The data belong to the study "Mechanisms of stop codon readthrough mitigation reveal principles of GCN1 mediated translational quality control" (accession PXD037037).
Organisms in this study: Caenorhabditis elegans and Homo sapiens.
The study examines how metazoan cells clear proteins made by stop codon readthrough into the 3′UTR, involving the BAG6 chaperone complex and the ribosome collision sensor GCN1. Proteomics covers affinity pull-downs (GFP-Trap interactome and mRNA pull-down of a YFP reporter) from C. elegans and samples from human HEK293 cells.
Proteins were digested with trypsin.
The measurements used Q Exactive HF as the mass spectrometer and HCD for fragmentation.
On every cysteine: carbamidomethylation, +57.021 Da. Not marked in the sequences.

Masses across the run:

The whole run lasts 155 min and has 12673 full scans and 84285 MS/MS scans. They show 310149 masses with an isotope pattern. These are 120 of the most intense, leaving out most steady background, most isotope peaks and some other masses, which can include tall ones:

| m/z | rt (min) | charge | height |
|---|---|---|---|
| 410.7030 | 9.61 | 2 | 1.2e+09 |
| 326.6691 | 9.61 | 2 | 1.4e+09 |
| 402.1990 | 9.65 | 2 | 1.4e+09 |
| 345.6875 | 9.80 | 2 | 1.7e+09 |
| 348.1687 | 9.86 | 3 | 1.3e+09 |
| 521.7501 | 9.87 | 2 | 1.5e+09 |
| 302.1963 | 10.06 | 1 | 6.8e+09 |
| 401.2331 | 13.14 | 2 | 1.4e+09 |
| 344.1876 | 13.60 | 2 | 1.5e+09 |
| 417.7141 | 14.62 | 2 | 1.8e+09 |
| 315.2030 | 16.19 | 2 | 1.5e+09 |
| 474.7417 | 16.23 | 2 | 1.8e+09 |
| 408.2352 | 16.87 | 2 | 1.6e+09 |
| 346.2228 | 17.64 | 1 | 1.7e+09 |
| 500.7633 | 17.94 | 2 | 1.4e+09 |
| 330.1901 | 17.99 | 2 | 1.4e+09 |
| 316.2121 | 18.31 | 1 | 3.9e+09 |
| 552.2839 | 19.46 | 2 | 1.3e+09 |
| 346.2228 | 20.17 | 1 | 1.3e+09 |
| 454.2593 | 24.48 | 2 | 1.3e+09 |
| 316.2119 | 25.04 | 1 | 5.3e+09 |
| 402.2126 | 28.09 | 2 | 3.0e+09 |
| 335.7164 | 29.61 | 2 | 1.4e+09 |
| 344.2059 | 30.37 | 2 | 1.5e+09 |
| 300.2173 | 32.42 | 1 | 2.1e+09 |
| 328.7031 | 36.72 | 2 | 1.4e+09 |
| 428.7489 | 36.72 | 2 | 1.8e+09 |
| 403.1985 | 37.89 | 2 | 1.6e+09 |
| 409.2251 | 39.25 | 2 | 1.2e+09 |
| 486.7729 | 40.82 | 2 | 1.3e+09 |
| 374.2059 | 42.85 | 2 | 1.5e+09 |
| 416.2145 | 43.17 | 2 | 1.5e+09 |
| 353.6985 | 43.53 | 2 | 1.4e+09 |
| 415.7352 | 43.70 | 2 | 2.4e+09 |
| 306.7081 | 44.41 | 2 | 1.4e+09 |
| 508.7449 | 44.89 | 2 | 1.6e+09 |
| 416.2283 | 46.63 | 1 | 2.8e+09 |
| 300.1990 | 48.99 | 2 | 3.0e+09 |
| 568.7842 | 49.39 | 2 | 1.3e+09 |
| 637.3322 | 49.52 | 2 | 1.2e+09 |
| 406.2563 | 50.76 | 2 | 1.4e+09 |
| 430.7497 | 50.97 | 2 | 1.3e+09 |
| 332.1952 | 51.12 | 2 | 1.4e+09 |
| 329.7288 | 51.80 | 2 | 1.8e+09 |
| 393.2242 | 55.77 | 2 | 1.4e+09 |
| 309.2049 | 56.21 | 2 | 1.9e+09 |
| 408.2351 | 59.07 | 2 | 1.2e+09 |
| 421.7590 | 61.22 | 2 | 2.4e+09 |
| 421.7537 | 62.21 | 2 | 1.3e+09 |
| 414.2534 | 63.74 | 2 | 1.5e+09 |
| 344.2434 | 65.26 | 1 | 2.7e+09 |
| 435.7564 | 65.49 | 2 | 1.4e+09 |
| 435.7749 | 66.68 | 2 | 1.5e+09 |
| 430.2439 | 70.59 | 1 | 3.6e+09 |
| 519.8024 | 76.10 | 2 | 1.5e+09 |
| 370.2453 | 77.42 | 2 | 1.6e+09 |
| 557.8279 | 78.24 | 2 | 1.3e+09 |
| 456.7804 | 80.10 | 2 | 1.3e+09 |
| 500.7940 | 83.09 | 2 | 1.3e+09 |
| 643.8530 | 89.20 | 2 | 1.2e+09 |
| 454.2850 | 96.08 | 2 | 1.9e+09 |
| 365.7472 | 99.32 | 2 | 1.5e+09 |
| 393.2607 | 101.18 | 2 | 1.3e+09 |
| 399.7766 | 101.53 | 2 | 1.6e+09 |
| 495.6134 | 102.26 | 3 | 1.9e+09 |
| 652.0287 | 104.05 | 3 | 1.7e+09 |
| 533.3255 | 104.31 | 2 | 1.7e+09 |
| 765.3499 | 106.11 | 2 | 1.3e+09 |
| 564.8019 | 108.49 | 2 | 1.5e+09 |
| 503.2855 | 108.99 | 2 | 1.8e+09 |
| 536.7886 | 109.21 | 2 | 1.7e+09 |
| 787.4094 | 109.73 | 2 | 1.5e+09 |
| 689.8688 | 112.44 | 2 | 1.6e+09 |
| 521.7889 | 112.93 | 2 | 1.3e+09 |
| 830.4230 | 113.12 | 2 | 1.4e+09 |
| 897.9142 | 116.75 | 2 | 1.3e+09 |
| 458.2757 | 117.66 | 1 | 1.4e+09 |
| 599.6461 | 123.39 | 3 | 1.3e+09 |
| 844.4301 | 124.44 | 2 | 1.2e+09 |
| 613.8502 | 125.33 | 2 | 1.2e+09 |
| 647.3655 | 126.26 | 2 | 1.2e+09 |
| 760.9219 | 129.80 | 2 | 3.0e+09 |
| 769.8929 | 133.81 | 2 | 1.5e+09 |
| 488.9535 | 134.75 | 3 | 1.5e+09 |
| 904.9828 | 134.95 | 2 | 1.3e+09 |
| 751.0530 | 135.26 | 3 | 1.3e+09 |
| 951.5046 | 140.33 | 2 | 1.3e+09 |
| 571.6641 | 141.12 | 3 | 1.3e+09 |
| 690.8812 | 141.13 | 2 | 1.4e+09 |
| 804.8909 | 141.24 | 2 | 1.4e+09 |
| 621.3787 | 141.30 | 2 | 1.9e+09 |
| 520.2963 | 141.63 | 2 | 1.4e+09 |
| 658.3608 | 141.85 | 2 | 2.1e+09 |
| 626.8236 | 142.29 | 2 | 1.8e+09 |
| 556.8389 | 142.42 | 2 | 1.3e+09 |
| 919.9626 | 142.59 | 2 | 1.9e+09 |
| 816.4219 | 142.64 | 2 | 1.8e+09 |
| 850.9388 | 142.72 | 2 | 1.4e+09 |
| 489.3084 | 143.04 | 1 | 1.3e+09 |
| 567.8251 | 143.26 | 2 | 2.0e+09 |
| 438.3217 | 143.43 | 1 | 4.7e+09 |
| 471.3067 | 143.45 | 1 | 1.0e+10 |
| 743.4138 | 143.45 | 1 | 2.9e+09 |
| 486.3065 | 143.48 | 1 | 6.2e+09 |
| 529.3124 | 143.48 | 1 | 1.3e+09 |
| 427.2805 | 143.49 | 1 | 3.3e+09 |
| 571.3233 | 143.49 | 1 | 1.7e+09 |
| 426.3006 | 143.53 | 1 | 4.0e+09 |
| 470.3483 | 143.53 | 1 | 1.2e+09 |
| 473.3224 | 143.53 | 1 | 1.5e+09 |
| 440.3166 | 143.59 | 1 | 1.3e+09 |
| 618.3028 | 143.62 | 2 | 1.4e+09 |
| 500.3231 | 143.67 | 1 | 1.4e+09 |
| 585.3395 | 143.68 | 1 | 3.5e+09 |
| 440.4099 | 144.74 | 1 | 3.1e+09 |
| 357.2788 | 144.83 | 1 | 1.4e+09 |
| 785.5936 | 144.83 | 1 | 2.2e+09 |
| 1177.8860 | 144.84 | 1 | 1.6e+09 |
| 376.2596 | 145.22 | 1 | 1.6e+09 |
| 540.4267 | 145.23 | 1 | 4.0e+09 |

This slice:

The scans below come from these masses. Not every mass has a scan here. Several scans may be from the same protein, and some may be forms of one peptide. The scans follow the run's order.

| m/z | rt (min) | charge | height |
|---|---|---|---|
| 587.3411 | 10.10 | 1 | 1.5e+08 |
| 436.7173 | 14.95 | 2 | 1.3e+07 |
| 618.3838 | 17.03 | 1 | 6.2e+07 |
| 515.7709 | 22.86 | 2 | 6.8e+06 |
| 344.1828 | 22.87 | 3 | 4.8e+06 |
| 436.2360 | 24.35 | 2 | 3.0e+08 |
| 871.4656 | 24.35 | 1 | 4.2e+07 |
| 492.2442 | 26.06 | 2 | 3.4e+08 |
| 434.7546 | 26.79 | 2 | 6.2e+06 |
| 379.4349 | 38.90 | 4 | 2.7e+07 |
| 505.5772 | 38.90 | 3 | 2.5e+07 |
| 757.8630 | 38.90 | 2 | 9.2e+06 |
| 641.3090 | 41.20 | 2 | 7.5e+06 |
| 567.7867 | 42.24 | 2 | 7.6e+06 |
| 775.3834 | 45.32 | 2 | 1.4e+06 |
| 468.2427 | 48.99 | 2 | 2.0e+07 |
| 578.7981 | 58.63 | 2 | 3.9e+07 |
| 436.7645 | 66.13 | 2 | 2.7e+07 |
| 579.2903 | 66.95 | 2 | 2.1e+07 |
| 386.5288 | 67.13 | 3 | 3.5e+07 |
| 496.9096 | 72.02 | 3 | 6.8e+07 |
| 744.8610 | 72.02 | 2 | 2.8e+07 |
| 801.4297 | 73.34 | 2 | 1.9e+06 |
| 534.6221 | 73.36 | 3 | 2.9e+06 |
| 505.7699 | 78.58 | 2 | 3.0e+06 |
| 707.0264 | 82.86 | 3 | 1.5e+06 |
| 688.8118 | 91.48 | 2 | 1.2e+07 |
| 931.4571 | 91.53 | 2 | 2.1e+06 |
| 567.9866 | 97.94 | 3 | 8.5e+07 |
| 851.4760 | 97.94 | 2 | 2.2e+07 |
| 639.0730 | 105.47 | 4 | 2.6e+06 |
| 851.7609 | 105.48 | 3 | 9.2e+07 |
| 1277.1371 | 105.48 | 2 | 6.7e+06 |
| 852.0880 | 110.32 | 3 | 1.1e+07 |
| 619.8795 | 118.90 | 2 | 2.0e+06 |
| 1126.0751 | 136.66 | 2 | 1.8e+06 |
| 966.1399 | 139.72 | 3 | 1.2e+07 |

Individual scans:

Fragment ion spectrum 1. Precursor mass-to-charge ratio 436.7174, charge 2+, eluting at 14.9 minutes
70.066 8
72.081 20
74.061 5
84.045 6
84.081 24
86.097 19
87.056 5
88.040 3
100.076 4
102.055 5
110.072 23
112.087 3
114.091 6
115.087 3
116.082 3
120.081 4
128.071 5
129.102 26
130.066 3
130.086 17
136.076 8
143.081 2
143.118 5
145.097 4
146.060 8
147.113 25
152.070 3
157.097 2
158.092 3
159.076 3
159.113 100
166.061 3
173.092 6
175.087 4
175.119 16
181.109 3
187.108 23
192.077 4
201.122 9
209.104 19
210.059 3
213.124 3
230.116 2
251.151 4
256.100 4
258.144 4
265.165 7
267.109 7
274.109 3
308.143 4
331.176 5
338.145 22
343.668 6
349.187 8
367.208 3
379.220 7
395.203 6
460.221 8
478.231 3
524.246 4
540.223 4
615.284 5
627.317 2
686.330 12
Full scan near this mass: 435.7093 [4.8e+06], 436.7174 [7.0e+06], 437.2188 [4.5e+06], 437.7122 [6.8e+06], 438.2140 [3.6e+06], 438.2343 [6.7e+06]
Ions assigned: 147.113 [y1] | 349.187 [y2] | 478.231 [y3] | 615.284 [y4] | 308.143 [y4++] | 686.330 [y5] | 343.668 [y5++] | 187.108 [b2] | 258.144 [b3] | 395.203 [b4] | 524.246 [b5] | 129.102 [y1-H2O] | 130.086 [y1-NH3] | 331.176 [y2-H2O] | 460.221 [y3-H2O] | 159.113 [a2] | 367.208 [a4] | 181.109 [int(AH-CO)] | 209.104 [int(AH)] | 267.109 [int(HE)] | 338.145 [int(AHE)] | 540.223 [int(AHEW[Oxidation])] | 72.081 [V immonium] | 84.045 [E-H2O immonium] | 84.081 [K-NH3 immonium] | 102.055 [E immonium] | 110.072 [H immonium]
Peptide candidates:
* SVAHEW[Oxidation]K - good

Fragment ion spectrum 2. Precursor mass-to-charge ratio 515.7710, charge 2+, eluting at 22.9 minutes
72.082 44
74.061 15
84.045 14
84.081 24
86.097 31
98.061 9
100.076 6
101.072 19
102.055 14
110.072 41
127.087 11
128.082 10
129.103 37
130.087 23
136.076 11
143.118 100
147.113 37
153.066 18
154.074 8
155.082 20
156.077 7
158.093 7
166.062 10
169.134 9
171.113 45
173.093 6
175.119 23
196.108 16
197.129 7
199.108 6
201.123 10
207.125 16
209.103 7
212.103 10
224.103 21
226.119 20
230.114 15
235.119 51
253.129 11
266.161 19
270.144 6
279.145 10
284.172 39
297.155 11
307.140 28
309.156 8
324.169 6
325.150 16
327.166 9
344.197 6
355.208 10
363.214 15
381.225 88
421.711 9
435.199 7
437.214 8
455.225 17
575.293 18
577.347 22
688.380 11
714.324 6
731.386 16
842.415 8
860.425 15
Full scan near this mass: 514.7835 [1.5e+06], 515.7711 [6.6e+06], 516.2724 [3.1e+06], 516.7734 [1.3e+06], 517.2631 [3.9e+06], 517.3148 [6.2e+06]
Ions assigned: 147.113 [y1] | 284.172 [y2] | 355.208 [y3] | 575.293 [y5] | 731.386 [y7] | 860.425 [y8] | 171.113 [b2] | 129.103 [y1-H2O] | 130.087 [y1-NH3] | 266.161 [y2-H2O] | 842.415 [y8-H2O] | 421.711 [y8-H2O++] | 143.118 [a2] | 72.082 [V immonium] | 84.045 [E-H2O immonium] | 84.081 [K-NH3 immonium] | 102.055 [E immonium] | 110.072 [H immonium] | 136.076 [Y immonium]
Peptide candidates:
* AVEGVGYAHK - firm

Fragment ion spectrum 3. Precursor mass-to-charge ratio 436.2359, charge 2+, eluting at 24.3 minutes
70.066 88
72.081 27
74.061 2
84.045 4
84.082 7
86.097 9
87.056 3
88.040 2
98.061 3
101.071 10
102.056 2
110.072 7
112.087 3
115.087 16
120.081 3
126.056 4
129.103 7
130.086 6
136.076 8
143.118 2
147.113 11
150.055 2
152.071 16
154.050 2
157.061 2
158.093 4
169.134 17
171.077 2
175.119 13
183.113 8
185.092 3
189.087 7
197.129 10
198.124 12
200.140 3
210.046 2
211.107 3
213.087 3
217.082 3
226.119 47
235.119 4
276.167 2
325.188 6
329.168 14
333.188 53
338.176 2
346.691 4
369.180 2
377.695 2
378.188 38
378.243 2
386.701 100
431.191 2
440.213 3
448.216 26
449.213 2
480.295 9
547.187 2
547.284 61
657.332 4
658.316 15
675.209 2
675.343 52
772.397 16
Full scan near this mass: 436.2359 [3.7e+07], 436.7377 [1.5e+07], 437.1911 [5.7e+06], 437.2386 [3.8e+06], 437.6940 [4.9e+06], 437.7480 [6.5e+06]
Ions assigned: 175.119 [y1] | 276.167 [y2] | 333.188 [y3] | 448.216 [y4] | 547.284 [y5] | 675.343 [y6] | 338.176 [y6++] | 772.397 [y7] | 386.701 [y7++] | 197.129 [b2] | 325.188 [b3] | 158.093 [y1-NH3] | 431.191 [y4-NH3] | 657.332 [y6-H2O] | 658.316 [y6-NH3] | 329.168 [y6-H2O++] | 377.695 [y7-H2O++] | 378.188 [y7-NH3++] | 169.134 [a2] | 198.124 [int(PQ-CO)] | 226.119 [int(PQ)] | 440.213 [int(PQVD)] | 70.066 [P immonium] | 72.081 [V immonium] | 74.061 [T immonium] | 84.045 [Q-NH3 immonium] | 88.040 [D immonium] | 101.071 [Q immonium] | 112.087 [R-NH3 immonium]
Peptide candidates:
* VPQVDGTR - firm

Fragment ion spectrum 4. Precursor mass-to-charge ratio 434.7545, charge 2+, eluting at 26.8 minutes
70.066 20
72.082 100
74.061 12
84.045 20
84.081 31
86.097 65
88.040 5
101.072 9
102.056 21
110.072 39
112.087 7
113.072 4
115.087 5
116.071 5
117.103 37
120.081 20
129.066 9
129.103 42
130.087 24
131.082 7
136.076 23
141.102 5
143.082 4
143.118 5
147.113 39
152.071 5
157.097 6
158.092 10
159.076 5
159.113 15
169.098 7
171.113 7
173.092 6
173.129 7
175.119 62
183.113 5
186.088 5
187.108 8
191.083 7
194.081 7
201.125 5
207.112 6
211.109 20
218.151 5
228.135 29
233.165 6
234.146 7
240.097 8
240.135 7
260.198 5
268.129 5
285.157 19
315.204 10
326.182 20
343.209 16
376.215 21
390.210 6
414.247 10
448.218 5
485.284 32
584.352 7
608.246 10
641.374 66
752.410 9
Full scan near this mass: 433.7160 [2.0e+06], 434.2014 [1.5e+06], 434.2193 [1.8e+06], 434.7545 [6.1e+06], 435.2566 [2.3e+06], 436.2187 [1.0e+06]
Ions assigned: 175.119 [y1] | 343.209 [y3] | 414.247 [y4] | 485.284 [y5] | 584.352 [y6] | 641.374 [y7] | 228.135 [b2] | 285.157 [b3] | 158.092 [y1-NH3] | 326.182 [y3-NH3] | 752.410 [y8-NH3] | 211.109 [b2-NH3] | 268.129 [b3-NH3] | 115.087 [int(AA-CO)] | 129.103 [int(GV-CO)] | 141.102 [int(AP-CO)] | 143.082 [int(AA)] | 143.118 [int(VA-CO)] | 157.097 [int(GV)] | 169.098 [int(AP)] | 171.113 [int(VA)] | 186.088 [int(QG)] | 240.135 [int(AAP)] | 70.066 [P immonium] | 72.082 [V immonium] | 84.045 [Q-NH3 immonium] | 101.072 [Q immonium] | 112.087 [R-NH3 immonium]
Peptide candidates:
* VQGVAAPAR - firm

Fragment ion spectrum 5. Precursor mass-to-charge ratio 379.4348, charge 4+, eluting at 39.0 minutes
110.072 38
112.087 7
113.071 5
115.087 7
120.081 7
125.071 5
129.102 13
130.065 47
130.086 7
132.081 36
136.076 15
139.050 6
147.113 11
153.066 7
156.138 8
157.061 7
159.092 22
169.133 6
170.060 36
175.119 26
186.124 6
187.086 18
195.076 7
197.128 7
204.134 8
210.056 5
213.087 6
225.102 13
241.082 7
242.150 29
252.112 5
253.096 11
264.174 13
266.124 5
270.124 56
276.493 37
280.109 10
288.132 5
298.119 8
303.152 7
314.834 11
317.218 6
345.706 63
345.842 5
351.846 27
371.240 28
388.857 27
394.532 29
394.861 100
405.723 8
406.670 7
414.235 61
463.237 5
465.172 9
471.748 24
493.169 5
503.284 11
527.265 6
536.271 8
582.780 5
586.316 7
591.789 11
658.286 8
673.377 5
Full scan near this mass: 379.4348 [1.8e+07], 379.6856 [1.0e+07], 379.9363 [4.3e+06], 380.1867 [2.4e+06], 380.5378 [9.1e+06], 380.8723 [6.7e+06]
Ions assigned: 175.119 [y1] | 371.240 [y3] | 186.124 [y3++] | 264.174 [y4++] | 345.706 [y5++] | 414.235 [y6++] | 276.493 [y6+++] | 471.748 [y7++] | 314.834 [y7+++] | 536.271 [y8++] | 673.377 [y5-NH3] | 405.723 [y6-NH3++] | 463.237 [y7-NH3++] | 527.265 [y8-H2O++] | 591.789 [y9-NH3++] | 298.119 [b2-H2O] | 288.132 [a2] | 110.072 [H immonium] | 112.087 [R-NH3 immonium] | 136.076 [Y immonium] | 159.092 [W immonium]
Peptide candidates:
* EWQEDHYRPVR - firm

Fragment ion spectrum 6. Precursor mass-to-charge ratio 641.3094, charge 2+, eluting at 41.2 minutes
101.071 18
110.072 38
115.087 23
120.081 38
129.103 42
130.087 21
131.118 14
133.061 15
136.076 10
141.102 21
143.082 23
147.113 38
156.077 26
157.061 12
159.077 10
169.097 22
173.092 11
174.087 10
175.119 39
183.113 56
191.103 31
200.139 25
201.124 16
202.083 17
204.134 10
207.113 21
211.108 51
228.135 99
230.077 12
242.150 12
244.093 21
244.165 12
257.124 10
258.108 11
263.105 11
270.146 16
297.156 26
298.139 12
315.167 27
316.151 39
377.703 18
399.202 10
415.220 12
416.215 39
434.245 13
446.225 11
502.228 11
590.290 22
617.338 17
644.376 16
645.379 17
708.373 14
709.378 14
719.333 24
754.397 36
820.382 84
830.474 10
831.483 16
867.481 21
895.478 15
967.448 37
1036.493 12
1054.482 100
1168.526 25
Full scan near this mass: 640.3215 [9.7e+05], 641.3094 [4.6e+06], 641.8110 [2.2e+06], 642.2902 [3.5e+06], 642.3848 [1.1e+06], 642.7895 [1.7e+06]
Ions assigned: 191.103 [y2] | 590.290 [y5] | 719.333 [y6] | 820.382 [y7] | 967.448 [y8] | 1054.482 [y9] | 1168.526 [y10] | 228.135 [b2] | 315.167 [b3] | 173.092 [y2-H2O] | 211.108 [b2-NH3] | 297.156 [b3-H2O] | 298.139 [b3-NH3] | 200.139 [a2] | 502.228 [int(TERD)] | 101.071 [Q immonium] | 120.081 [F immonium]
Peptide candidates:
* LNSFTERDQTA - firm

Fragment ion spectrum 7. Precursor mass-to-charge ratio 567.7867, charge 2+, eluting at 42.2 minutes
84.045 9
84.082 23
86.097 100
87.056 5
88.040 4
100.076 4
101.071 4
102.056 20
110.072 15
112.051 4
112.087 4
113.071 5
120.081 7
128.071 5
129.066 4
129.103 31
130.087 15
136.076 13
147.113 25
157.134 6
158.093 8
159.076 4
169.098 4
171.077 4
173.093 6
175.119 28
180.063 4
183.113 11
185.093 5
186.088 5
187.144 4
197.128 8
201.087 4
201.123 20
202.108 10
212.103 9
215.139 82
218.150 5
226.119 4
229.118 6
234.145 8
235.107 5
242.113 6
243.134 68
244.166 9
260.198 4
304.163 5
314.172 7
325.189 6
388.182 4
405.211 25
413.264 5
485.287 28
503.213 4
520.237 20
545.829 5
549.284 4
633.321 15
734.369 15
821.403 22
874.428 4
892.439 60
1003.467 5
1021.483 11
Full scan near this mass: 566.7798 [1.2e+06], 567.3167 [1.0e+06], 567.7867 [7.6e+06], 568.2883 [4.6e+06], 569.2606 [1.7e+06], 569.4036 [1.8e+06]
Ions assigned: 175.119 [y1] | 304.163 [y2] | 405.211 [y3] | 520.237 [y4] | 633.321 [y5] | 734.369 [y6] | 821.403 [y7] | 892.439 [y8] | 1021.483 [y9] | 243.134 [b2] | 314.172 [b3] | 158.093 [y1-NH3] | 388.182 [y3-NH3] | 503.213 [y4-NH3] | 874.428 [y8-H2O] | 1003.467 [y9-H2O] | 215.139 [a2] | 159.076 [int(AS)] | 173.093 [int(EA-CO)] | 201.087 [int(EA)] | 201.123 [int(ID-CO)] | 229.118 [int(ID)] | 84.045 [E-H2O immonium] | 86.097 [L/I immonium] | 88.040 [D immonium] | 102.056 [E immonium] | 112.087 [R-NH3 immonium]
Peptide candidates:
* LEASTIDTER - firm

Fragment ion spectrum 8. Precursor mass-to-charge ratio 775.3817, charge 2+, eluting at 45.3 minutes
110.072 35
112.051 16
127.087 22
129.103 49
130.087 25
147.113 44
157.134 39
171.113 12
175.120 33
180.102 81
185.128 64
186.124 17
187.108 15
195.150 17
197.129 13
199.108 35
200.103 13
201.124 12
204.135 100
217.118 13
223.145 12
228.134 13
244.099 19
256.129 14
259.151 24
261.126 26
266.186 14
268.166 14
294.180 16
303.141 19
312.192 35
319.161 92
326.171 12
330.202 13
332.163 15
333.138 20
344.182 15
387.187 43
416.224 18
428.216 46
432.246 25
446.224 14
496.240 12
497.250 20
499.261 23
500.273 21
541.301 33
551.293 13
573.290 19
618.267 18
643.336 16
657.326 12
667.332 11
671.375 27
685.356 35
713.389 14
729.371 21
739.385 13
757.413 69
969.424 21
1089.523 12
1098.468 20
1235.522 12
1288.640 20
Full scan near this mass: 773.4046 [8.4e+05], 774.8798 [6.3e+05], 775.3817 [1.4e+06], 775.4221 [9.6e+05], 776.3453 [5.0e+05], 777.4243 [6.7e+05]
Ions assigned: 147.113 [y1] | 499.261 [y4] | 1089.523 [y10] | 261.126 [b2] | 332.163 [b3] | 129.103 [y1-H2O] | 130.087 [y1-NH3] | 197.129 [b2-CH4SO] | 268.166 [b3-CH4SO] | 110.072 [H immonium]
Peptide candidates:
* IM[Oxidation]AQFESGAVHTNK with an M+1 precursor - fair

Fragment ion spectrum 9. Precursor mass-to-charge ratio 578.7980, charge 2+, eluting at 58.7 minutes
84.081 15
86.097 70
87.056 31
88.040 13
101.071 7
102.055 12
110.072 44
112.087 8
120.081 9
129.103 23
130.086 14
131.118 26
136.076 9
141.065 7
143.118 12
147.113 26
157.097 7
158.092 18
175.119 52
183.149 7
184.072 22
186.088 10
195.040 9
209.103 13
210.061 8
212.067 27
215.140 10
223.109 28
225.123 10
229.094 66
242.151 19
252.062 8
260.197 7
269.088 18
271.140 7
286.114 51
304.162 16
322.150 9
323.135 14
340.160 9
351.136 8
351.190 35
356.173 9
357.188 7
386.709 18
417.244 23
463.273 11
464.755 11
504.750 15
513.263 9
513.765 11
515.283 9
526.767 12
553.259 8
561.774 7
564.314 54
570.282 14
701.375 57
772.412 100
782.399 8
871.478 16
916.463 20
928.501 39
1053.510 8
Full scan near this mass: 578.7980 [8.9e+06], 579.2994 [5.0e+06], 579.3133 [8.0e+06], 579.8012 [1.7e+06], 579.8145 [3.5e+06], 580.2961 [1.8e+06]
Ions assigned: 175.119 [y1] | 304.162 [y2] | 417.244 [y3] | 564.314 [y4] | 701.375 [y5] | 351.190 [y5++] | 772.412 [y6] | 386.709 [y6++] | 871.478 [y7] | 928.501 [y8] | 464.755 [y8++] | 229.094 [b2] | 286.114 [b3] | 158.092 [y1-NH3] | 513.263 [y9-NH3++] | 212.067 [b2-NH3] | 269.088 [b3-NH3] | 87.056 [a1] | 570.282 [parent-NH3++] | 129.103 [int(GV-CO)] | 157.097 [int(GV)] | 209.103 [int(AH)] | 271.140 [int(NGV)] | 356.173 [int(AHF)] | 86.097 [L/I immonium] | 102.055 [E immonium] | 110.072 [H immonium] | 112.087 [R-NH3 immonium] | 120.081 [F immonium] | 513.765 [y9-NH3++ isotope]
Peptide candidates:
* NNGVAHFLER - firm

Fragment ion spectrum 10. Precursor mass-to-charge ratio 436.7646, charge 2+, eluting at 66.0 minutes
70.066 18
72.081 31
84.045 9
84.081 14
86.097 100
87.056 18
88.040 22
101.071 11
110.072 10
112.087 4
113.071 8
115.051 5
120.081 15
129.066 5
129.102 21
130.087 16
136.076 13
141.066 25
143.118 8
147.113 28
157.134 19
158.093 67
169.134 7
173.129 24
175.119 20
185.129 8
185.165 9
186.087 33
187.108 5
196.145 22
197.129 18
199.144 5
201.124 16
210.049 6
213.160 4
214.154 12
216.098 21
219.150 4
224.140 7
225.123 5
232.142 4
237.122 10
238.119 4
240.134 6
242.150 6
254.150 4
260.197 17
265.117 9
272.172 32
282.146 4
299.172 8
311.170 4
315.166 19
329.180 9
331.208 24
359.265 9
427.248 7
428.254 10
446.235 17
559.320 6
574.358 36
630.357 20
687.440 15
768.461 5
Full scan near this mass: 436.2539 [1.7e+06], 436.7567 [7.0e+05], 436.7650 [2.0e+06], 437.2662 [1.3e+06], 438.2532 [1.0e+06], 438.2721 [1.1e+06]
Ions assigned: 147.113 [y1] | 260.197 [y2] | 359.265 [y3] | 574.358 [y5] | 687.440 [y6] | 186.087 [b2] | 299.172 [b3] | 129.102 [y1-H2O] | 130.087 [y1-NH3] | 282.146 [b3-NH3] | 87.056 [a1] | 158.093 [a2] | 428.254 [parent-NH3++] | 157.134 [int(AI-CO)] | 173.129 [int(IS-CO)] | 185.129 [int(AI)] | 185.165 [int(VL-CO)] | 201.124 [int(IS)] | 213.160 [int(VL)] | 216.098 [int(SQ)] | 311.170 [int(ISQ-H2O)] | 315.166 [int(SQV)] | 329.180 [int(ISQ)] | 72.081 [V immonium] | 84.045 [Q-NH3 immonium] | 84.081 [K-NH3 immonium] | 86.097 [L/I immonium] | 101.071 [Q immonium]
Peptide candidates:
* NAISQVLK - firm

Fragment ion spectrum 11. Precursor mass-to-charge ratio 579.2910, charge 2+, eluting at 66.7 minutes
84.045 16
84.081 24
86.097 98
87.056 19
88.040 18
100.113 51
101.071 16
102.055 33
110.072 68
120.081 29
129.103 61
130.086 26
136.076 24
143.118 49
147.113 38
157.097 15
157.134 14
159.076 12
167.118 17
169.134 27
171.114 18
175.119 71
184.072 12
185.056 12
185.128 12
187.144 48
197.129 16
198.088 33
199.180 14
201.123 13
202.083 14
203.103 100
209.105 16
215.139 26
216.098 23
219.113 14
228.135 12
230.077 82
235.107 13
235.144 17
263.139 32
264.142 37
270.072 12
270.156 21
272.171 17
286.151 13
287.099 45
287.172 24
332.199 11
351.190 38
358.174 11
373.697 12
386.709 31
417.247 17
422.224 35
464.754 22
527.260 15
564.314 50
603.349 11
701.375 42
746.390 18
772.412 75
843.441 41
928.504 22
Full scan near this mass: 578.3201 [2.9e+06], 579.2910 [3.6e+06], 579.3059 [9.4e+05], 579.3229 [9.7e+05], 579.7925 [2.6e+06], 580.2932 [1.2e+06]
Compared with scan 9, the neutral mass is about 0.99 Da heavier. Recurring here: scan 9's y3, y4, y5, y5++, y6, y6++, y8 and y8++. Moved by the same mass: that scan's b2 to 230.077, b3 to 287.099.
Ions assigned: 175.119 [y1] | 417.247 [y3] | 564.314 [y4] | 701.375 [y5] | 351.190 [y5++] | 772.412 [y6] | 386.709 [y6++] | 928.504 [y8] | 464.754 [y8++] | 230.077 [b2] | 287.099 [b3] | 286.151 [y2-H2O] | 270.072 [b3-NH3] | 87.056 [a1] | 202.083 [a2] | 228.135 [int(GVA)] | 527.260 [int(HFLE)] | 84.045 [E-H2O immonium] | 86.097 [L/I immonium] | 102.055 [E immonium] | 110.072 [H immonium] | 120.081 [F immonium]
Peptide candidates:
* NN[Deamidated]GVAHFLER - good
* N[Deamidated]NGVAHFLER - speculative
The peaks do not settle the modification site.

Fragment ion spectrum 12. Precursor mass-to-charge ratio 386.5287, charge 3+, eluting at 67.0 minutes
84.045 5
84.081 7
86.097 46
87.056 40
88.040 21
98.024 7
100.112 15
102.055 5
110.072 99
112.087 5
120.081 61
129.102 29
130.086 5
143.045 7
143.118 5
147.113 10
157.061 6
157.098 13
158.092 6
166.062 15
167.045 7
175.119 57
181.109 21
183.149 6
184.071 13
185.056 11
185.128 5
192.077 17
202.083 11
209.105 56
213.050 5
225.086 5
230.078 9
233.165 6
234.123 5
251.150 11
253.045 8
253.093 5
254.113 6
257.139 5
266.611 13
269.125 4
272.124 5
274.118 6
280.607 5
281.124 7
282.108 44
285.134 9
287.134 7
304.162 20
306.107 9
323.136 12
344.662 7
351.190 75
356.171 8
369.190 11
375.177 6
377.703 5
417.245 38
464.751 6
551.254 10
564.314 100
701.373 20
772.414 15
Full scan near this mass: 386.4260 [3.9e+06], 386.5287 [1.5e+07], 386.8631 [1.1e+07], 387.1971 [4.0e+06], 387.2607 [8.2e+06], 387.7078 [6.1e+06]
Same neutral mass as scan 11, at another charge and at about the same time. Recurring here: that scan's b2, y1, y3, y4, y5, y5++, y6 and y8++.
Ions assigned: 175.119 [y1] | 304.162 [y2] | 417.245 [y3] | 564.314 [y4] | 701.373 [y5] | 351.190 [y5++] | 772.414 [y6] | 464.751 [y8++] | 230.078 [b2] | 158.092 [y1-NH3] | 287.134 [y2-NH3] | 377.703 [y6-H2O++] | 213.050 [b2-NH3] | 87.056 [a1] | 202.083 [a2] | 129.102 [int(GV-CO)] | 157.098 [int(GV)] | 181.109 [int(AH-CO)] | 209.105 [int(AH)] | 257.139 [int(HF-CO)] | 272.124 [int(N[Deamidated]GV)] | 285.134 [int(HF)] | 356.171 [int(AHF)] | 84.045 [E-H2O immonium] | 86.097 [L/I immonium] | 102.055 [E immonium] | 110.072 [H immonium] | 112.087 [R-NH3 immonium] | 120.081 [F immonium]
Peptide candidates:
* NN[Deamidated]GVAHFLER - good
* N[Deamidated]NGVAHFLER - speculative
The peaks do not settle the modification site.

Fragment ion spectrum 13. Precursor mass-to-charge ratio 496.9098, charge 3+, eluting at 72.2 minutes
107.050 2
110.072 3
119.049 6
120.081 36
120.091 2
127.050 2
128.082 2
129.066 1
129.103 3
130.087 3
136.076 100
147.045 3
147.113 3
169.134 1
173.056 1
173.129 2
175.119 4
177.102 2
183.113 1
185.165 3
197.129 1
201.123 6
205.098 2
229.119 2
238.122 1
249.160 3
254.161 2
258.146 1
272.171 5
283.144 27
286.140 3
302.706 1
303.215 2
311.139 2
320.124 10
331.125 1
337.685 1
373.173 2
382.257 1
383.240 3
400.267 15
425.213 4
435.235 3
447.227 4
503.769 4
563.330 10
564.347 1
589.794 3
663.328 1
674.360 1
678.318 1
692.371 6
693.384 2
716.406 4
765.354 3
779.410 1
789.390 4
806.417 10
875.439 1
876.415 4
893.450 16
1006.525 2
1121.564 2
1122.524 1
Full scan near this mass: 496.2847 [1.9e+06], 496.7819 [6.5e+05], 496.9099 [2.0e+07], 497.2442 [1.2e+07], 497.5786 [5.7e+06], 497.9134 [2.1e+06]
Ions assigned: 147.113 [y1] | 303.215 [y2] | 400.267 [y3] | 563.330 [y4] | 692.371 [y5] | 806.417 [y6] | 893.450 [y7] | 447.227 [y7++] | 1006.525 [y8] | 503.769 [y8++] | 1121.564 [y9] | 589.794 [y10++] | 663.328 [y11++] | 311.139 [b2] | 129.103 [y1-H2O] | 130.087 [y1-NH3] | 382.257 [y3-H2O] | 383.240 [y3-NH3] | 674.360 [y5-H2O] | 337.685 [y5-H2O++] | 789.390 [y6-NH3] | 875.439 [y7-H2O] | 876.415 [y7-NH3] | 283.144 [a2] | 173.056 [int(GD)] | 173.129 [int(LS-CO)] | 177.102 [int(FG-CO)] | 183.113 [int(LS-H2O)] | 201.123 [int(LS)] | 205.098 [int(FG)] | 229.119 [int(DL)] | 254.161 [int(PR)] | 286.140 [int(GDL)] | 320.124 [int(FGD)] | 331.125 [int(SNE)] | 373.173 [int(GDLS)] | 120.081 [F immonium] | 136.076 [Y immonium]
Peptide candidates:
* YFGDLSNEYPRK - firm

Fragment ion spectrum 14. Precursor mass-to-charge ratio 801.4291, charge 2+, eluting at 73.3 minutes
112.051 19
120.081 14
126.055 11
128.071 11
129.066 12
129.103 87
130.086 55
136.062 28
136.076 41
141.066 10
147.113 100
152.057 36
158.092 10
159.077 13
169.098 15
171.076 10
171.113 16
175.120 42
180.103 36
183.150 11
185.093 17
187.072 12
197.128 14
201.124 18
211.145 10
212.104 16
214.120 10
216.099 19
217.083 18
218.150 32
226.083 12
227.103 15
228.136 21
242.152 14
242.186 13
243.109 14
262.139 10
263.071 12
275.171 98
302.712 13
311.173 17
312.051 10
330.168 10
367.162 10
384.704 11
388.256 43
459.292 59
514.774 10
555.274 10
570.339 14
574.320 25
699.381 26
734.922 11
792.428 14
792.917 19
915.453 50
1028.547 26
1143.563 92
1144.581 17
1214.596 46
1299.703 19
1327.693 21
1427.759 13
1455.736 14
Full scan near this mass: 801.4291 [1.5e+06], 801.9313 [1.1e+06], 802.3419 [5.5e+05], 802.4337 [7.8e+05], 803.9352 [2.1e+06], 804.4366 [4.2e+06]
Ions assigned: 147.113 [y1] | 218.150 [y2] | 275.171 [y3] | 388.256 [y4] | 459.292 [y5] | 574.320 [y6] | 570.339 [b6] | 699.381 [b7] | 915.453 [b9] | 1028.547 [b10] | 514.774 [b10++] | 1143.563 [b11] | 1214.596 [b12] | 1327.693 [b13] | 1455.736 [b15] | 129.103 [y1-H2O] | 130.086 [y1-NH3] | 201.124 [y2-NH3] | 1427.759 [y15-H2O] | 384.704 [b8-H2O++] | 792.428 [parent-H2O++] | 792.917 [parent-NH3++] | 129.066 [int(GA)] | 141.066 [int(AS-H2O)] | 159.077 [int(AS)] | 171.113 [int(IG)] | 187.072 [int(N[Deamidated]A)] | 217.083 [int(ES)] | 242.152 [int(AIG)] | 330.168 [int(LES)]
Peptide candidates:
* RASAALESELN[Deamidated]AIGAK - firm

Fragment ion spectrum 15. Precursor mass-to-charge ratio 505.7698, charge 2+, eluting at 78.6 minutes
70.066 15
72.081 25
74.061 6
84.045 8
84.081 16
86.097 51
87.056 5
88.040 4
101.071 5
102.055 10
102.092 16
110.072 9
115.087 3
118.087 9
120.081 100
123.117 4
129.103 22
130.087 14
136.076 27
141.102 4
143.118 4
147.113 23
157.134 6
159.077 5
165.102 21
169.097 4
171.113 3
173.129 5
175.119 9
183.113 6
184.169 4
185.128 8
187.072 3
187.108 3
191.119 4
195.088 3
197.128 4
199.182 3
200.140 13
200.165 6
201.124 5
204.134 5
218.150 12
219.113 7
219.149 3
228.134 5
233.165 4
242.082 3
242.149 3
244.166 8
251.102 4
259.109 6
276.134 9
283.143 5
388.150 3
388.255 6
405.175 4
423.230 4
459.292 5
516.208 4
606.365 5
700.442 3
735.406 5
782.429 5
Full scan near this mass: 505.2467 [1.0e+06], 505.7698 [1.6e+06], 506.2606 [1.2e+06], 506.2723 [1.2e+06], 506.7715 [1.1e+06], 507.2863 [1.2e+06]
Ions assigned: 147.113 [y1] | 218.150 [y2] | 388.255 [y4] | 459.292 [y5] | 606.365 [y6] | 735.406 [y7] | 276.134 [b2] | 405.175 [b3] | 129.103 [y1-H2O] | 130.087 [y1-NH3] | 200.140 [y2-H2O] | 201.124 [y2-NH3] | 423.230 [y8-H2O++] | 259.109 [b2-NH3] | 388.150 [b3-NH3] | 143.118 [int(GI-CO)] | 157.134 [int(IA-CO)] | 171.113 [int(GI)] | 185.128 [int(IA)] | 191.119 [int(FA-CO)] | 219.113 [int(FA)] | 242.149 [int(AGI)] | 84.045 [E-H2O immonium] | 84.081 [K-NH3 immonium] | 86.097 [L/I immonium] | 101.071 [Q immonium] | 102.055 [E immonium] | 120.081 [F immonium]
Peptide candidates:
* FQEFAGIAK - firm

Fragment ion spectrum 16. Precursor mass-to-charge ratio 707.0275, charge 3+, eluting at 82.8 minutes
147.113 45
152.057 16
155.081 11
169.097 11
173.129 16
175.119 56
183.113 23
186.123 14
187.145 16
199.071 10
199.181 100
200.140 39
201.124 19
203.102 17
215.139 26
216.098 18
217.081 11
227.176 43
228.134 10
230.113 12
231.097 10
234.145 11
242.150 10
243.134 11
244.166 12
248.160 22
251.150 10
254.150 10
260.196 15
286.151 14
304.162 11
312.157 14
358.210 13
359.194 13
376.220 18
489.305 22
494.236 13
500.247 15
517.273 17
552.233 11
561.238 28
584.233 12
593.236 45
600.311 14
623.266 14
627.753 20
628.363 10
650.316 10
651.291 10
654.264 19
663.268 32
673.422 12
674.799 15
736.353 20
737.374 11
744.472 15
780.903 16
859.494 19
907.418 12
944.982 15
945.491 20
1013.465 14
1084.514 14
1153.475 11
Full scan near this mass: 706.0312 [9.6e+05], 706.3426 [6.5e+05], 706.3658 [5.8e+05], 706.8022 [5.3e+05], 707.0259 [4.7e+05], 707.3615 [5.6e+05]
Ions assigned: 147.113 [y1] | 248.160 [y2] | 376.220 [y3] | 489.305 [y4] | 673.422 [y6] | 744.472 [y7] | 859.494 [y8] | 227.176 [b2] | 358.210 [y3-H2O] | 359.194 [y3-NH3] | 199.181 [a2]
Peptide candidates:
* LLEEGKDEM[Oxidation]AQDAALLQTK - good

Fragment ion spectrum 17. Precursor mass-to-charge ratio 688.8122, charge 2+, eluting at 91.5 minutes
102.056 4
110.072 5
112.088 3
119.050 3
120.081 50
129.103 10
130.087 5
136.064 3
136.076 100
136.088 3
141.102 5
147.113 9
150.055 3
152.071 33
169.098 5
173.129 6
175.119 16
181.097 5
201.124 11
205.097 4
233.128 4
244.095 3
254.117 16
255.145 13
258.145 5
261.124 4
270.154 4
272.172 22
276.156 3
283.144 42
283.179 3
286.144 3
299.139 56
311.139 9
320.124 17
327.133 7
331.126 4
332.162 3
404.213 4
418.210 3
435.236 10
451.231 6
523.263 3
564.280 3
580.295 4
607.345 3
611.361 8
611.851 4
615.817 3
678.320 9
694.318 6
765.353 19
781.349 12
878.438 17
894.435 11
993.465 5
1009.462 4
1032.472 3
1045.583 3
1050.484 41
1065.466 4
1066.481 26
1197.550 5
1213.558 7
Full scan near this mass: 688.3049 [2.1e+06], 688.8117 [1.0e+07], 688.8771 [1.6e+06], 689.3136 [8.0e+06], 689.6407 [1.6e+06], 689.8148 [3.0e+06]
Ions assigned: nothing assigned
Peptide candidates: not identified

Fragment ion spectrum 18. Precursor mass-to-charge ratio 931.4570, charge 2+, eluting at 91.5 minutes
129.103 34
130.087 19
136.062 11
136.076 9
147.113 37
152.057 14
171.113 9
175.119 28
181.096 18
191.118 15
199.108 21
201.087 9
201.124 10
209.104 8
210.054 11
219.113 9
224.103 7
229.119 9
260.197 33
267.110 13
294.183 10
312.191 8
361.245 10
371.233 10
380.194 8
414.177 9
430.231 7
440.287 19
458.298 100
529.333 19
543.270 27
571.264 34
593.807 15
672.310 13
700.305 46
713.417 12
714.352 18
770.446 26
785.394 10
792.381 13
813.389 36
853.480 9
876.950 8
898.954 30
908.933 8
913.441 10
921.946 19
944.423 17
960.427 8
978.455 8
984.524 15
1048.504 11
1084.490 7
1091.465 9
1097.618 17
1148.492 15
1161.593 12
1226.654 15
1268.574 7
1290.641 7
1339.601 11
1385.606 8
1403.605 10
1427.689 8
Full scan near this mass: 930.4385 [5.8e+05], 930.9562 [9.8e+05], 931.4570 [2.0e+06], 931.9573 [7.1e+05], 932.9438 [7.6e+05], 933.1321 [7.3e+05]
Ions assigned: 147.113 [y1] | 260.197 [y2] | 361.245 [y3] | 458.298 [y4] | 529.333 [y5] | 713.417 [y7] | 770.446 [y8] | 1048.504 [y10] | 1161.593 [y11] | 1290.641 [y12] | 1427.689 [y13] | 714.352 [y13++] | 219.113 [b2] | 571.264 [b6] | 700.305 [b7] | 813.389 [b8] | 960.427 [b9] | 1091.465 [b10] | 1148.492 [b11] | 1403.605 [b14] | 129.103 [y1-H2O] | 130.087 [y1-NH3] | 440.287 [y4-H2O] | 984.524 [y10-CH4SO] | 1084.490 [b11-CH4SO] | 1268.574 [b13-CH4SO] | 1339.601 [b14-CH4SO] | 1385.606 [b14-H2O] | 191.118 [a2] | 543.270 [a6] | 672.310 [a7] | 785.394 [a8] | 898.954 [parent-CH4SO++] | 921.946 [parent-H2O++] | 171.113 [int(PT-CO)] | 181.096 [int(PT-H2O)] | 199.108 [int(PT)] | 209.104 [int(AH)] | 267.110 [int(HE)] | 294.183 [int(PTL-H2O)] | 312.191 [int(PTL)] | 380.194 [int(HEI)]
Peptide candidates:
* AFGSAHEIM[Oxidation]MGPSAPTLK with an M+1 precursor - tentative
* AFGSAHEIMM[Oxidation]GPSAPTLK with an M+1 precursor - tentative
The peaks do not settle the modification site.

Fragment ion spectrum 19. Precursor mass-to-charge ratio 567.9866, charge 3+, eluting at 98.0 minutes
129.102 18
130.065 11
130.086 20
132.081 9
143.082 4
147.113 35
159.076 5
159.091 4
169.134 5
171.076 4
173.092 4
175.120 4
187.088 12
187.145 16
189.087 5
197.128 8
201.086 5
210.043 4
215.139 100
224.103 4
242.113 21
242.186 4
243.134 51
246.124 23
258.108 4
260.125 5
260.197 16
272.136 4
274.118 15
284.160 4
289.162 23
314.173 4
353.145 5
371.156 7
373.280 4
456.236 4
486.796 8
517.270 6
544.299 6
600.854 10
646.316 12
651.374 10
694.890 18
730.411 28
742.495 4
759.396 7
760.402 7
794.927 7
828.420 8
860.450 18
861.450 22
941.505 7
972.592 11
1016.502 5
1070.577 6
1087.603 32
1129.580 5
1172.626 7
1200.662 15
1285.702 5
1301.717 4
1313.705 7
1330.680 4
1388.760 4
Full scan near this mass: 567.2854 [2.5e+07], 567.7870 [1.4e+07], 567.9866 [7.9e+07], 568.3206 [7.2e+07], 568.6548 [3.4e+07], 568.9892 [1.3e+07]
Relative to scan 7, this peptide measures about 567.38 Da heavier. Shared peaks include scan 7's b2 and b3. Shifted by that mass: scan 7's y1 to 742.495 (y6 here), y3 to 972.592 (y8 here), y4 to 1087.603 (y9 here), y7 to 1388.760 (y12 here).
Ions assigned: 147.113 [y1] | 260.197 [y2] | 373.280 [y3] | 187.145 [y3++] | 742.495 [y6] | 972.592 [y8] | 486.796 [y8++] | 1087.603 [y9] | 544.299 [y9++] | 600.854 [y10++] | 651.374 [y11++] | 1388.760 [y12] | 694.890 [y12++] | 730.411 [y13++] | 794.927 [y14++] | 243.134 [b2] | 314.173 [b3] | 129.102 [y1-H2O] | 130.086 [y1-NH3] | 242.186 [y2-H2O] | 1070.577 [y9-NH3] | 215.139 [a2] | 159.076 [int(AS)] | 171.076 [int(ST-H2O)] | 173.092 [int(EA-CO)] | 189.087 [int(ST)] | 201.086 [int(EA)] | 242.113 [int(AST-H2O)] | 260.125 [int(AST)]
Peptide candidates:
* LEASTIDTERVNLLK - firm

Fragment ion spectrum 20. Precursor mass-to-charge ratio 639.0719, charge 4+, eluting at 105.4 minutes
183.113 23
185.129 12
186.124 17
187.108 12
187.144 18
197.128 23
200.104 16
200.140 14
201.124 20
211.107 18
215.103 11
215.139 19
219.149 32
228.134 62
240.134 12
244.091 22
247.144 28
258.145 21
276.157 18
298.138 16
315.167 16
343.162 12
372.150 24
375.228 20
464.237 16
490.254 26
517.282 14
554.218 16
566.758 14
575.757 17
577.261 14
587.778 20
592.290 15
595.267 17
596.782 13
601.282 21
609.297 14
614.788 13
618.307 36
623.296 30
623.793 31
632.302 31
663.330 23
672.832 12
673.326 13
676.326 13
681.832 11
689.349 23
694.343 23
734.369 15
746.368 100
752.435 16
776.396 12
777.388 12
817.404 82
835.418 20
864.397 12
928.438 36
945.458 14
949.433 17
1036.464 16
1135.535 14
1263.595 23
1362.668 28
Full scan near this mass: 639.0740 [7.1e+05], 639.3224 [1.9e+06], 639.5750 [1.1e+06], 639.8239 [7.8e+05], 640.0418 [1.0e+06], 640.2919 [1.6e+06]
Ions assigned: 276.157 [y2] | 375.228 [y3] | 490.254 [y4] | 618.307 [y5] | 689.349 [y6] | 746.368 [y7] | 817.404 [y8] | 945.458 [y9] | 228.134 [b2] | 315.167 [b3] | 596.782 [b10++] | 1263.595 [b11] | 632.302 [b11++] | 1362.668 [b12] | 681.832 [b12++] | 258.145 [y2-H2O] | 601.282 [y5-NH3] | 928.438 [y9-NH3] | 464.237 [y9-H2O++] | 211.107 [b2-NH3] | 298.138 [b3-NH3] | 587.778 [b10-H2O++] | 623.296 [b11-H2O++] | 623.793 [b11-NH3++] | 672.832 [b12-H2O++] | 673.326 [b12-NH3++] | 200.140 [a2] | 187.108 [int(DV-CO)] | 200.104 [int(QA)] | 215.103 [int(DV)] | 219.149 [int(VF-CO)] | 244.091 [int(DQ)] | 247.144 [int(VF)] | 343.162 [int(QDV)] | 372.150 [int(GAQD)]
Peptide candidates:
* LNSFTERDQTAVFVQAGAQDVEK - firm

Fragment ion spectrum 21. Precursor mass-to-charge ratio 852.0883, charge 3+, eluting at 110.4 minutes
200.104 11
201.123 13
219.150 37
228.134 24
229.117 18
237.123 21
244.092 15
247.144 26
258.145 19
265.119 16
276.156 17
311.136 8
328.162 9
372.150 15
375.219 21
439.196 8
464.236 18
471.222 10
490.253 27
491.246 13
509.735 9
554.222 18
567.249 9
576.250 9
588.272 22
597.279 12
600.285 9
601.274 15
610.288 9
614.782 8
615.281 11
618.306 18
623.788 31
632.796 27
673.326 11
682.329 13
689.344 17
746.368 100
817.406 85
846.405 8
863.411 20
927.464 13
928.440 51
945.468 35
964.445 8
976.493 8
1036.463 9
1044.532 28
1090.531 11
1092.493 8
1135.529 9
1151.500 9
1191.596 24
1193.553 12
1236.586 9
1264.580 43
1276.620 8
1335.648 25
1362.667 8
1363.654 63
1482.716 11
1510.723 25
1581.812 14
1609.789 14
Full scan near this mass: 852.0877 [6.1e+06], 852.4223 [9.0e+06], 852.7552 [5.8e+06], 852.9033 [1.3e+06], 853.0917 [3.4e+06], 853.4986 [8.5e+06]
Against scan 20, the neutral mass is about 0.98 Da heavier. Recurring here: scan 20's y2, y3, y4, y5, y6, y7, y8 and y9. Moved by the same mass, divided by the ion's charge: that scan's b2 to 229.117, b10++ to 597.279, b11 to 1264.580, b11++ to 632.796, b12 to 1363.654.
Ions assigned: 276.156 [y2] | 375.219 [y3] | 490.253 [y4] | 618.306 [y5] | 689.344 [y6] | 746.368 [y7] | 817.406 [y8] | 945.468 [y9] | 1044.532 [y10] | 1191.596 [y11] | 229.117 [b2] | 964.445 [b8] | 1092.493 [b9] | 1193.553 [b10] | 597.279 [b10++] | 1264.580 [b11] | 632.796 [b11++] | 1363.654 [b12] | 682.329 [b12++] | 1510.723 [b13] | 1609.789 [b14] | 1090.531 [b20++] | 258.145 [y2-H2O] | 601.274 [y5-NH3] | 927.464 [y9-H2O] | 928.440 [y9-NH3] | 464.236 [y9-H2O++] | 588.272 [b10-H2O++] | 623.788 [b11-H2O++] | 673.326 [b12-H2O++] | 201.123 [a2] | 1236.586 [a11] | 1335.648 [a12] | 1482.716 [a13] | 846.405 [parent-NH3+++] | 200.104 [int(QA)] | 219.150 [int(VF-CO)] | 228.134 [int(VQ)] | 244.092 [int(DQ)] | 247.144 [int(VF)] | 328.162 [int(QAGA)] | 372.150 [int(GAQD)]
Peptide candidates:
* LN[Deamidated]SFTERDQTAVFVQAGAQDVEK - good

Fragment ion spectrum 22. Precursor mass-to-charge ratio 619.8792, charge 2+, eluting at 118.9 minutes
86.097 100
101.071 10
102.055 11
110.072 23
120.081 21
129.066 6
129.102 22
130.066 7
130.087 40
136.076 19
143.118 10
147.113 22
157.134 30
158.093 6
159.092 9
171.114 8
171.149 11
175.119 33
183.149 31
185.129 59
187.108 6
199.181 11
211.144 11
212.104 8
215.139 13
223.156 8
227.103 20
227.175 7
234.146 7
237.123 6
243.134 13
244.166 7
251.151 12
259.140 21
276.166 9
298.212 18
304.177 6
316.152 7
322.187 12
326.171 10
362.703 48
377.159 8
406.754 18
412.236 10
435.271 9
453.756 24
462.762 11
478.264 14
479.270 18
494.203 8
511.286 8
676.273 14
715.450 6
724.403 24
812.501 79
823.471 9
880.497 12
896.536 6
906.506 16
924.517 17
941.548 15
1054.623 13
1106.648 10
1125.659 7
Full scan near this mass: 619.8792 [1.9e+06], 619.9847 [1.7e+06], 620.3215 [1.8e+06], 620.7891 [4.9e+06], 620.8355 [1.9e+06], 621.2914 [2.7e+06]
Ions assigned: 175.119 [y1] | 715.450 [y6] | 812.501 [y7] | 406.754 [y7++] | 941.548 [y8] | 1054.623 [y9] | 1125.659 [y10] | 185.129 [b2] | 298.212 [b3] | 158.093 [y1-NH3] | 924.517 [y8-NH3] | 462.762 [y8-NH3++] | 157.134 [a2] | 86.097 [L/I immonium] | 102.055 [E immonium]
Peptide candidates:
* IALEPNTLIVR - firm

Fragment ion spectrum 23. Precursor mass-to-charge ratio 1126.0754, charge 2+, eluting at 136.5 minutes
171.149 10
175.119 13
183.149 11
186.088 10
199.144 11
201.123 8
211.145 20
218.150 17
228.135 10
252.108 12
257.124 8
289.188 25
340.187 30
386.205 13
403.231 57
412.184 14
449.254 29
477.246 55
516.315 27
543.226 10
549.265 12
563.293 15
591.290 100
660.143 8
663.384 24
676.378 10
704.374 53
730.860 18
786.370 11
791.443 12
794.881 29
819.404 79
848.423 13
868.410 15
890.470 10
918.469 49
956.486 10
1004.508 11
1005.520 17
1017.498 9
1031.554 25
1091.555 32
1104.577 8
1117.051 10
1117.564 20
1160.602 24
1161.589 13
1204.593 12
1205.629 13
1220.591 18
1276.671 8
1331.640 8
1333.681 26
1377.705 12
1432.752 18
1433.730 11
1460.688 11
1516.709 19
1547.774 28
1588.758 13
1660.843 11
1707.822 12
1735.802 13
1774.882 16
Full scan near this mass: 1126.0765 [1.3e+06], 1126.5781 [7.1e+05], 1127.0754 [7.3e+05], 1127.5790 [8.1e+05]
Ions assigned: 175.119 [y1] | 549.265 [y5] | 848.423 [y7] | 1004.508 [y9] | 199.144 [b2] | 171.149 [a2] | 1005.520 [y9 isotope]
Peptide candidates:
* VVTEDNGSATATVGVWIETGSR with an M+2 precursor - speculative
* VVTEDN[Deamidated]GSATATVGVWIETGSR with an M+1 precursor - speculative
* GLQRGAASFGSSTASAALELSNR - speculative

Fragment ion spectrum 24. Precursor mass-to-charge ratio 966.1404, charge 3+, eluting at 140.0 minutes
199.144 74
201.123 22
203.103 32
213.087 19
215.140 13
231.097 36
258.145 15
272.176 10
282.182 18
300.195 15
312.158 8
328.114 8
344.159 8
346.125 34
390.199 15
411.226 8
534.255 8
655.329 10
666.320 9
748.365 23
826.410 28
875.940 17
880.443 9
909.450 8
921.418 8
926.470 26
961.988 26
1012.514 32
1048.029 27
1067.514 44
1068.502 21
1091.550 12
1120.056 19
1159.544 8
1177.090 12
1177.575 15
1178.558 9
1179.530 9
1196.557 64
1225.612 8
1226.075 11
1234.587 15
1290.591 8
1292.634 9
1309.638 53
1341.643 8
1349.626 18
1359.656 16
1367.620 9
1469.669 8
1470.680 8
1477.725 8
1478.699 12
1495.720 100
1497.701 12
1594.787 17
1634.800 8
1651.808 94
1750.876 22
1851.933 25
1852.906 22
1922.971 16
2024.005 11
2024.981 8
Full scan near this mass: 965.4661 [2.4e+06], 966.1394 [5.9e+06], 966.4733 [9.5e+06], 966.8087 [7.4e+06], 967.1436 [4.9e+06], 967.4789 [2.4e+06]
Ions assigned: 390.199 [y3] | 666.320 [y5] | 909.450 [y7] | 1067.514 [y9] | 534.255 [y9++] | 1196.557 [y10] | 1309.638 [y11] | 655.329 [y11++] | 1495.720 [y12] | 748.365 [y12++] | 1594.787 [y13] | 1651.808 [y14] | 826.410 [y14++] | 1750.876 [y15] | 875.940 [y15++] | 1851.933 [y16] | 926.470 [y16++] | 1922.971 [y17] | 961.988 [y17++] | 2024.005 [y18] | 1012.514 [y18++] | 1048.029 [y19++] | 1091.550 [y20++] | 1120.056 [y21++] | 1177.090 [y22++] | 1234.587 [y23++] | 1349.626 [y25++] | 199.144 [b2] | 300.195 [b3] | 258.145 [y2-H2O] | 1178.558 [y10-H2O] | 1179.530 [y10-NH3] | 1292.634 [y11-NH3] | 1477.725 [y12-H2O] | 1478.699 [y12-NH3] | 1634.800 [y14-NH3] | 1226.075 [y23-NH3++] | 1290.591 [y24-NH3++] | 282.182 [b3-H2O] | 411.226 [b4-H2O] | 201.123 [int(VT)] | 203.103 [int(TE-CO)] | 213.087 [int(TE-H2O)] | 231.097 [int(TE)] | 328.114 [int(TED-H2O)] | 346.125 [int(TED)]
Peptide candidates:
* VVTEDNGSATATVGVWIETGSRFENEK - firm

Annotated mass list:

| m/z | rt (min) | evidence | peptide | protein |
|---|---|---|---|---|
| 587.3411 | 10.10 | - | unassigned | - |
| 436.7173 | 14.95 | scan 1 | SVAHEW[Oxidation]K | ucr-1 |
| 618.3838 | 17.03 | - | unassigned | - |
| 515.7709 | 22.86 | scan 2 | AVEGVGYAHK | ucr-1 |
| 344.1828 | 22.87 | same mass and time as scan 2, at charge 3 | AVEGVGYAHK | ucr-1 |
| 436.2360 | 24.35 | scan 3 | VPQVDGTR | ucr-1 |
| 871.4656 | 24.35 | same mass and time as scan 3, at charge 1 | VPQVDGTR | ucr-1 |
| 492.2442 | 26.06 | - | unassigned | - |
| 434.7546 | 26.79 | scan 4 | VQGVAAPAR | tag-353 |
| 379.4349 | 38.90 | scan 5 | EWQEDHYRPVR | ucr-1 |
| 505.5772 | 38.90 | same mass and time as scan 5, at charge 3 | EWQEDHYRPVR | ucr-1 |
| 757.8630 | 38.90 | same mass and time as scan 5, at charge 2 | EWQEDHYRPVR | ucr-1 |
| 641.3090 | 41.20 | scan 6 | LNSFTERDQTA | ucr-1 |
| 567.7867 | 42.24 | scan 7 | LEASTIDTER | ucr-1 |
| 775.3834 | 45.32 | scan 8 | IM[Oxidation]AQFESGAVHTNK with an M+1 precursor (uncertain) | F23B12.7, if the peptide is right |
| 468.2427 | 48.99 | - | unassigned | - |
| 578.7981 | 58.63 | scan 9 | NNGVAHFLER | ucr-1 |
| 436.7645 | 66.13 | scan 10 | NAISQVLK | oxa-1 |
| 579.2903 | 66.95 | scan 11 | NN[Deamidated]GVAHFLER (site uncertain) | ucr-1 |
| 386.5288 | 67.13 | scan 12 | NN[Deamidated]GVAHFLER (site uncertain) | ucr-1 |
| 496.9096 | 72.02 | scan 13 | YFGDLSNEYPRK | ucr-1 |
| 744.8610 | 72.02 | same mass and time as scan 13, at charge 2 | YFGDLSNEYPRK | ucr-1 |
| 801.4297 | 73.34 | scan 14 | RASAALESELN[Deamidated]AIGAK | ucr-1 |
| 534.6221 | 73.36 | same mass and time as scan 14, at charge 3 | RASAALESELN[Deamidated]AIGAK | ucr-1 |
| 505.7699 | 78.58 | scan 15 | FQEFAGIAK | zmp-3 |
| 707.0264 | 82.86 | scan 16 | LLEEGKDEM[Oxidation]AQDAALLQTK | F23B12.7 |
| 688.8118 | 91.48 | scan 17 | unassigned | - |
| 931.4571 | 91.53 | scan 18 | AFGSAHEIM[Oxidation]MGPSAPTLK with an M+1 precursor (site uncertain) | grd-14 |
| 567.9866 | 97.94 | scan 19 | LEASTIDTERVNLLK | ucr-1 |
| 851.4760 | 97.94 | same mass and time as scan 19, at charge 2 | LEASTIDTERVNLLK | ucr-1 |
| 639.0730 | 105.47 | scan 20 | LNSFTERDQTAVFVQAGAQDVEK | ucr-1 |
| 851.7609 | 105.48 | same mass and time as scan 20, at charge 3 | LNSFTERDQTAVFVQAGAQDVEK | ucr-1 |
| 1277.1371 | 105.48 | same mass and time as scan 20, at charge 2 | LNSFTERDQTAVFVQAGAQDVEK | ucr-1 |
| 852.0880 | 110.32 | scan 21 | LN[Deamidated]SFTERDQTAVFVQAGAQDVEK | ucr-1 |
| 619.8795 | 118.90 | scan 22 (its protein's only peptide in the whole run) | IALEPNTLIVR | EGF-like domain-containing protein (Q94229) (rests on one peptide) |
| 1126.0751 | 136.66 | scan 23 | VVTEDNGSATATVGVWIETGSR with an M+2 precursor (only a guess) | ucr-1, if the peptide is right |
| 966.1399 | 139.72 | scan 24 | VVTEDNGSATATVGVWIETGSRFENEK | ucr-1 |

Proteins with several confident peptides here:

- Scans 1, 2, 3, 5, 6, 7, 9, 11, 12, 13, 14, 19, 20, 21 and 24: 12 peptides of Cytochrome b-c1 complex subunit 1, mitochondrial (ucr-1, P98080). These scans cover residues 49-85, 94-132, 146-160, 208-218, 238-257, 278-287 and 362-368 of its 471 residues. Scan 23 may belong here too.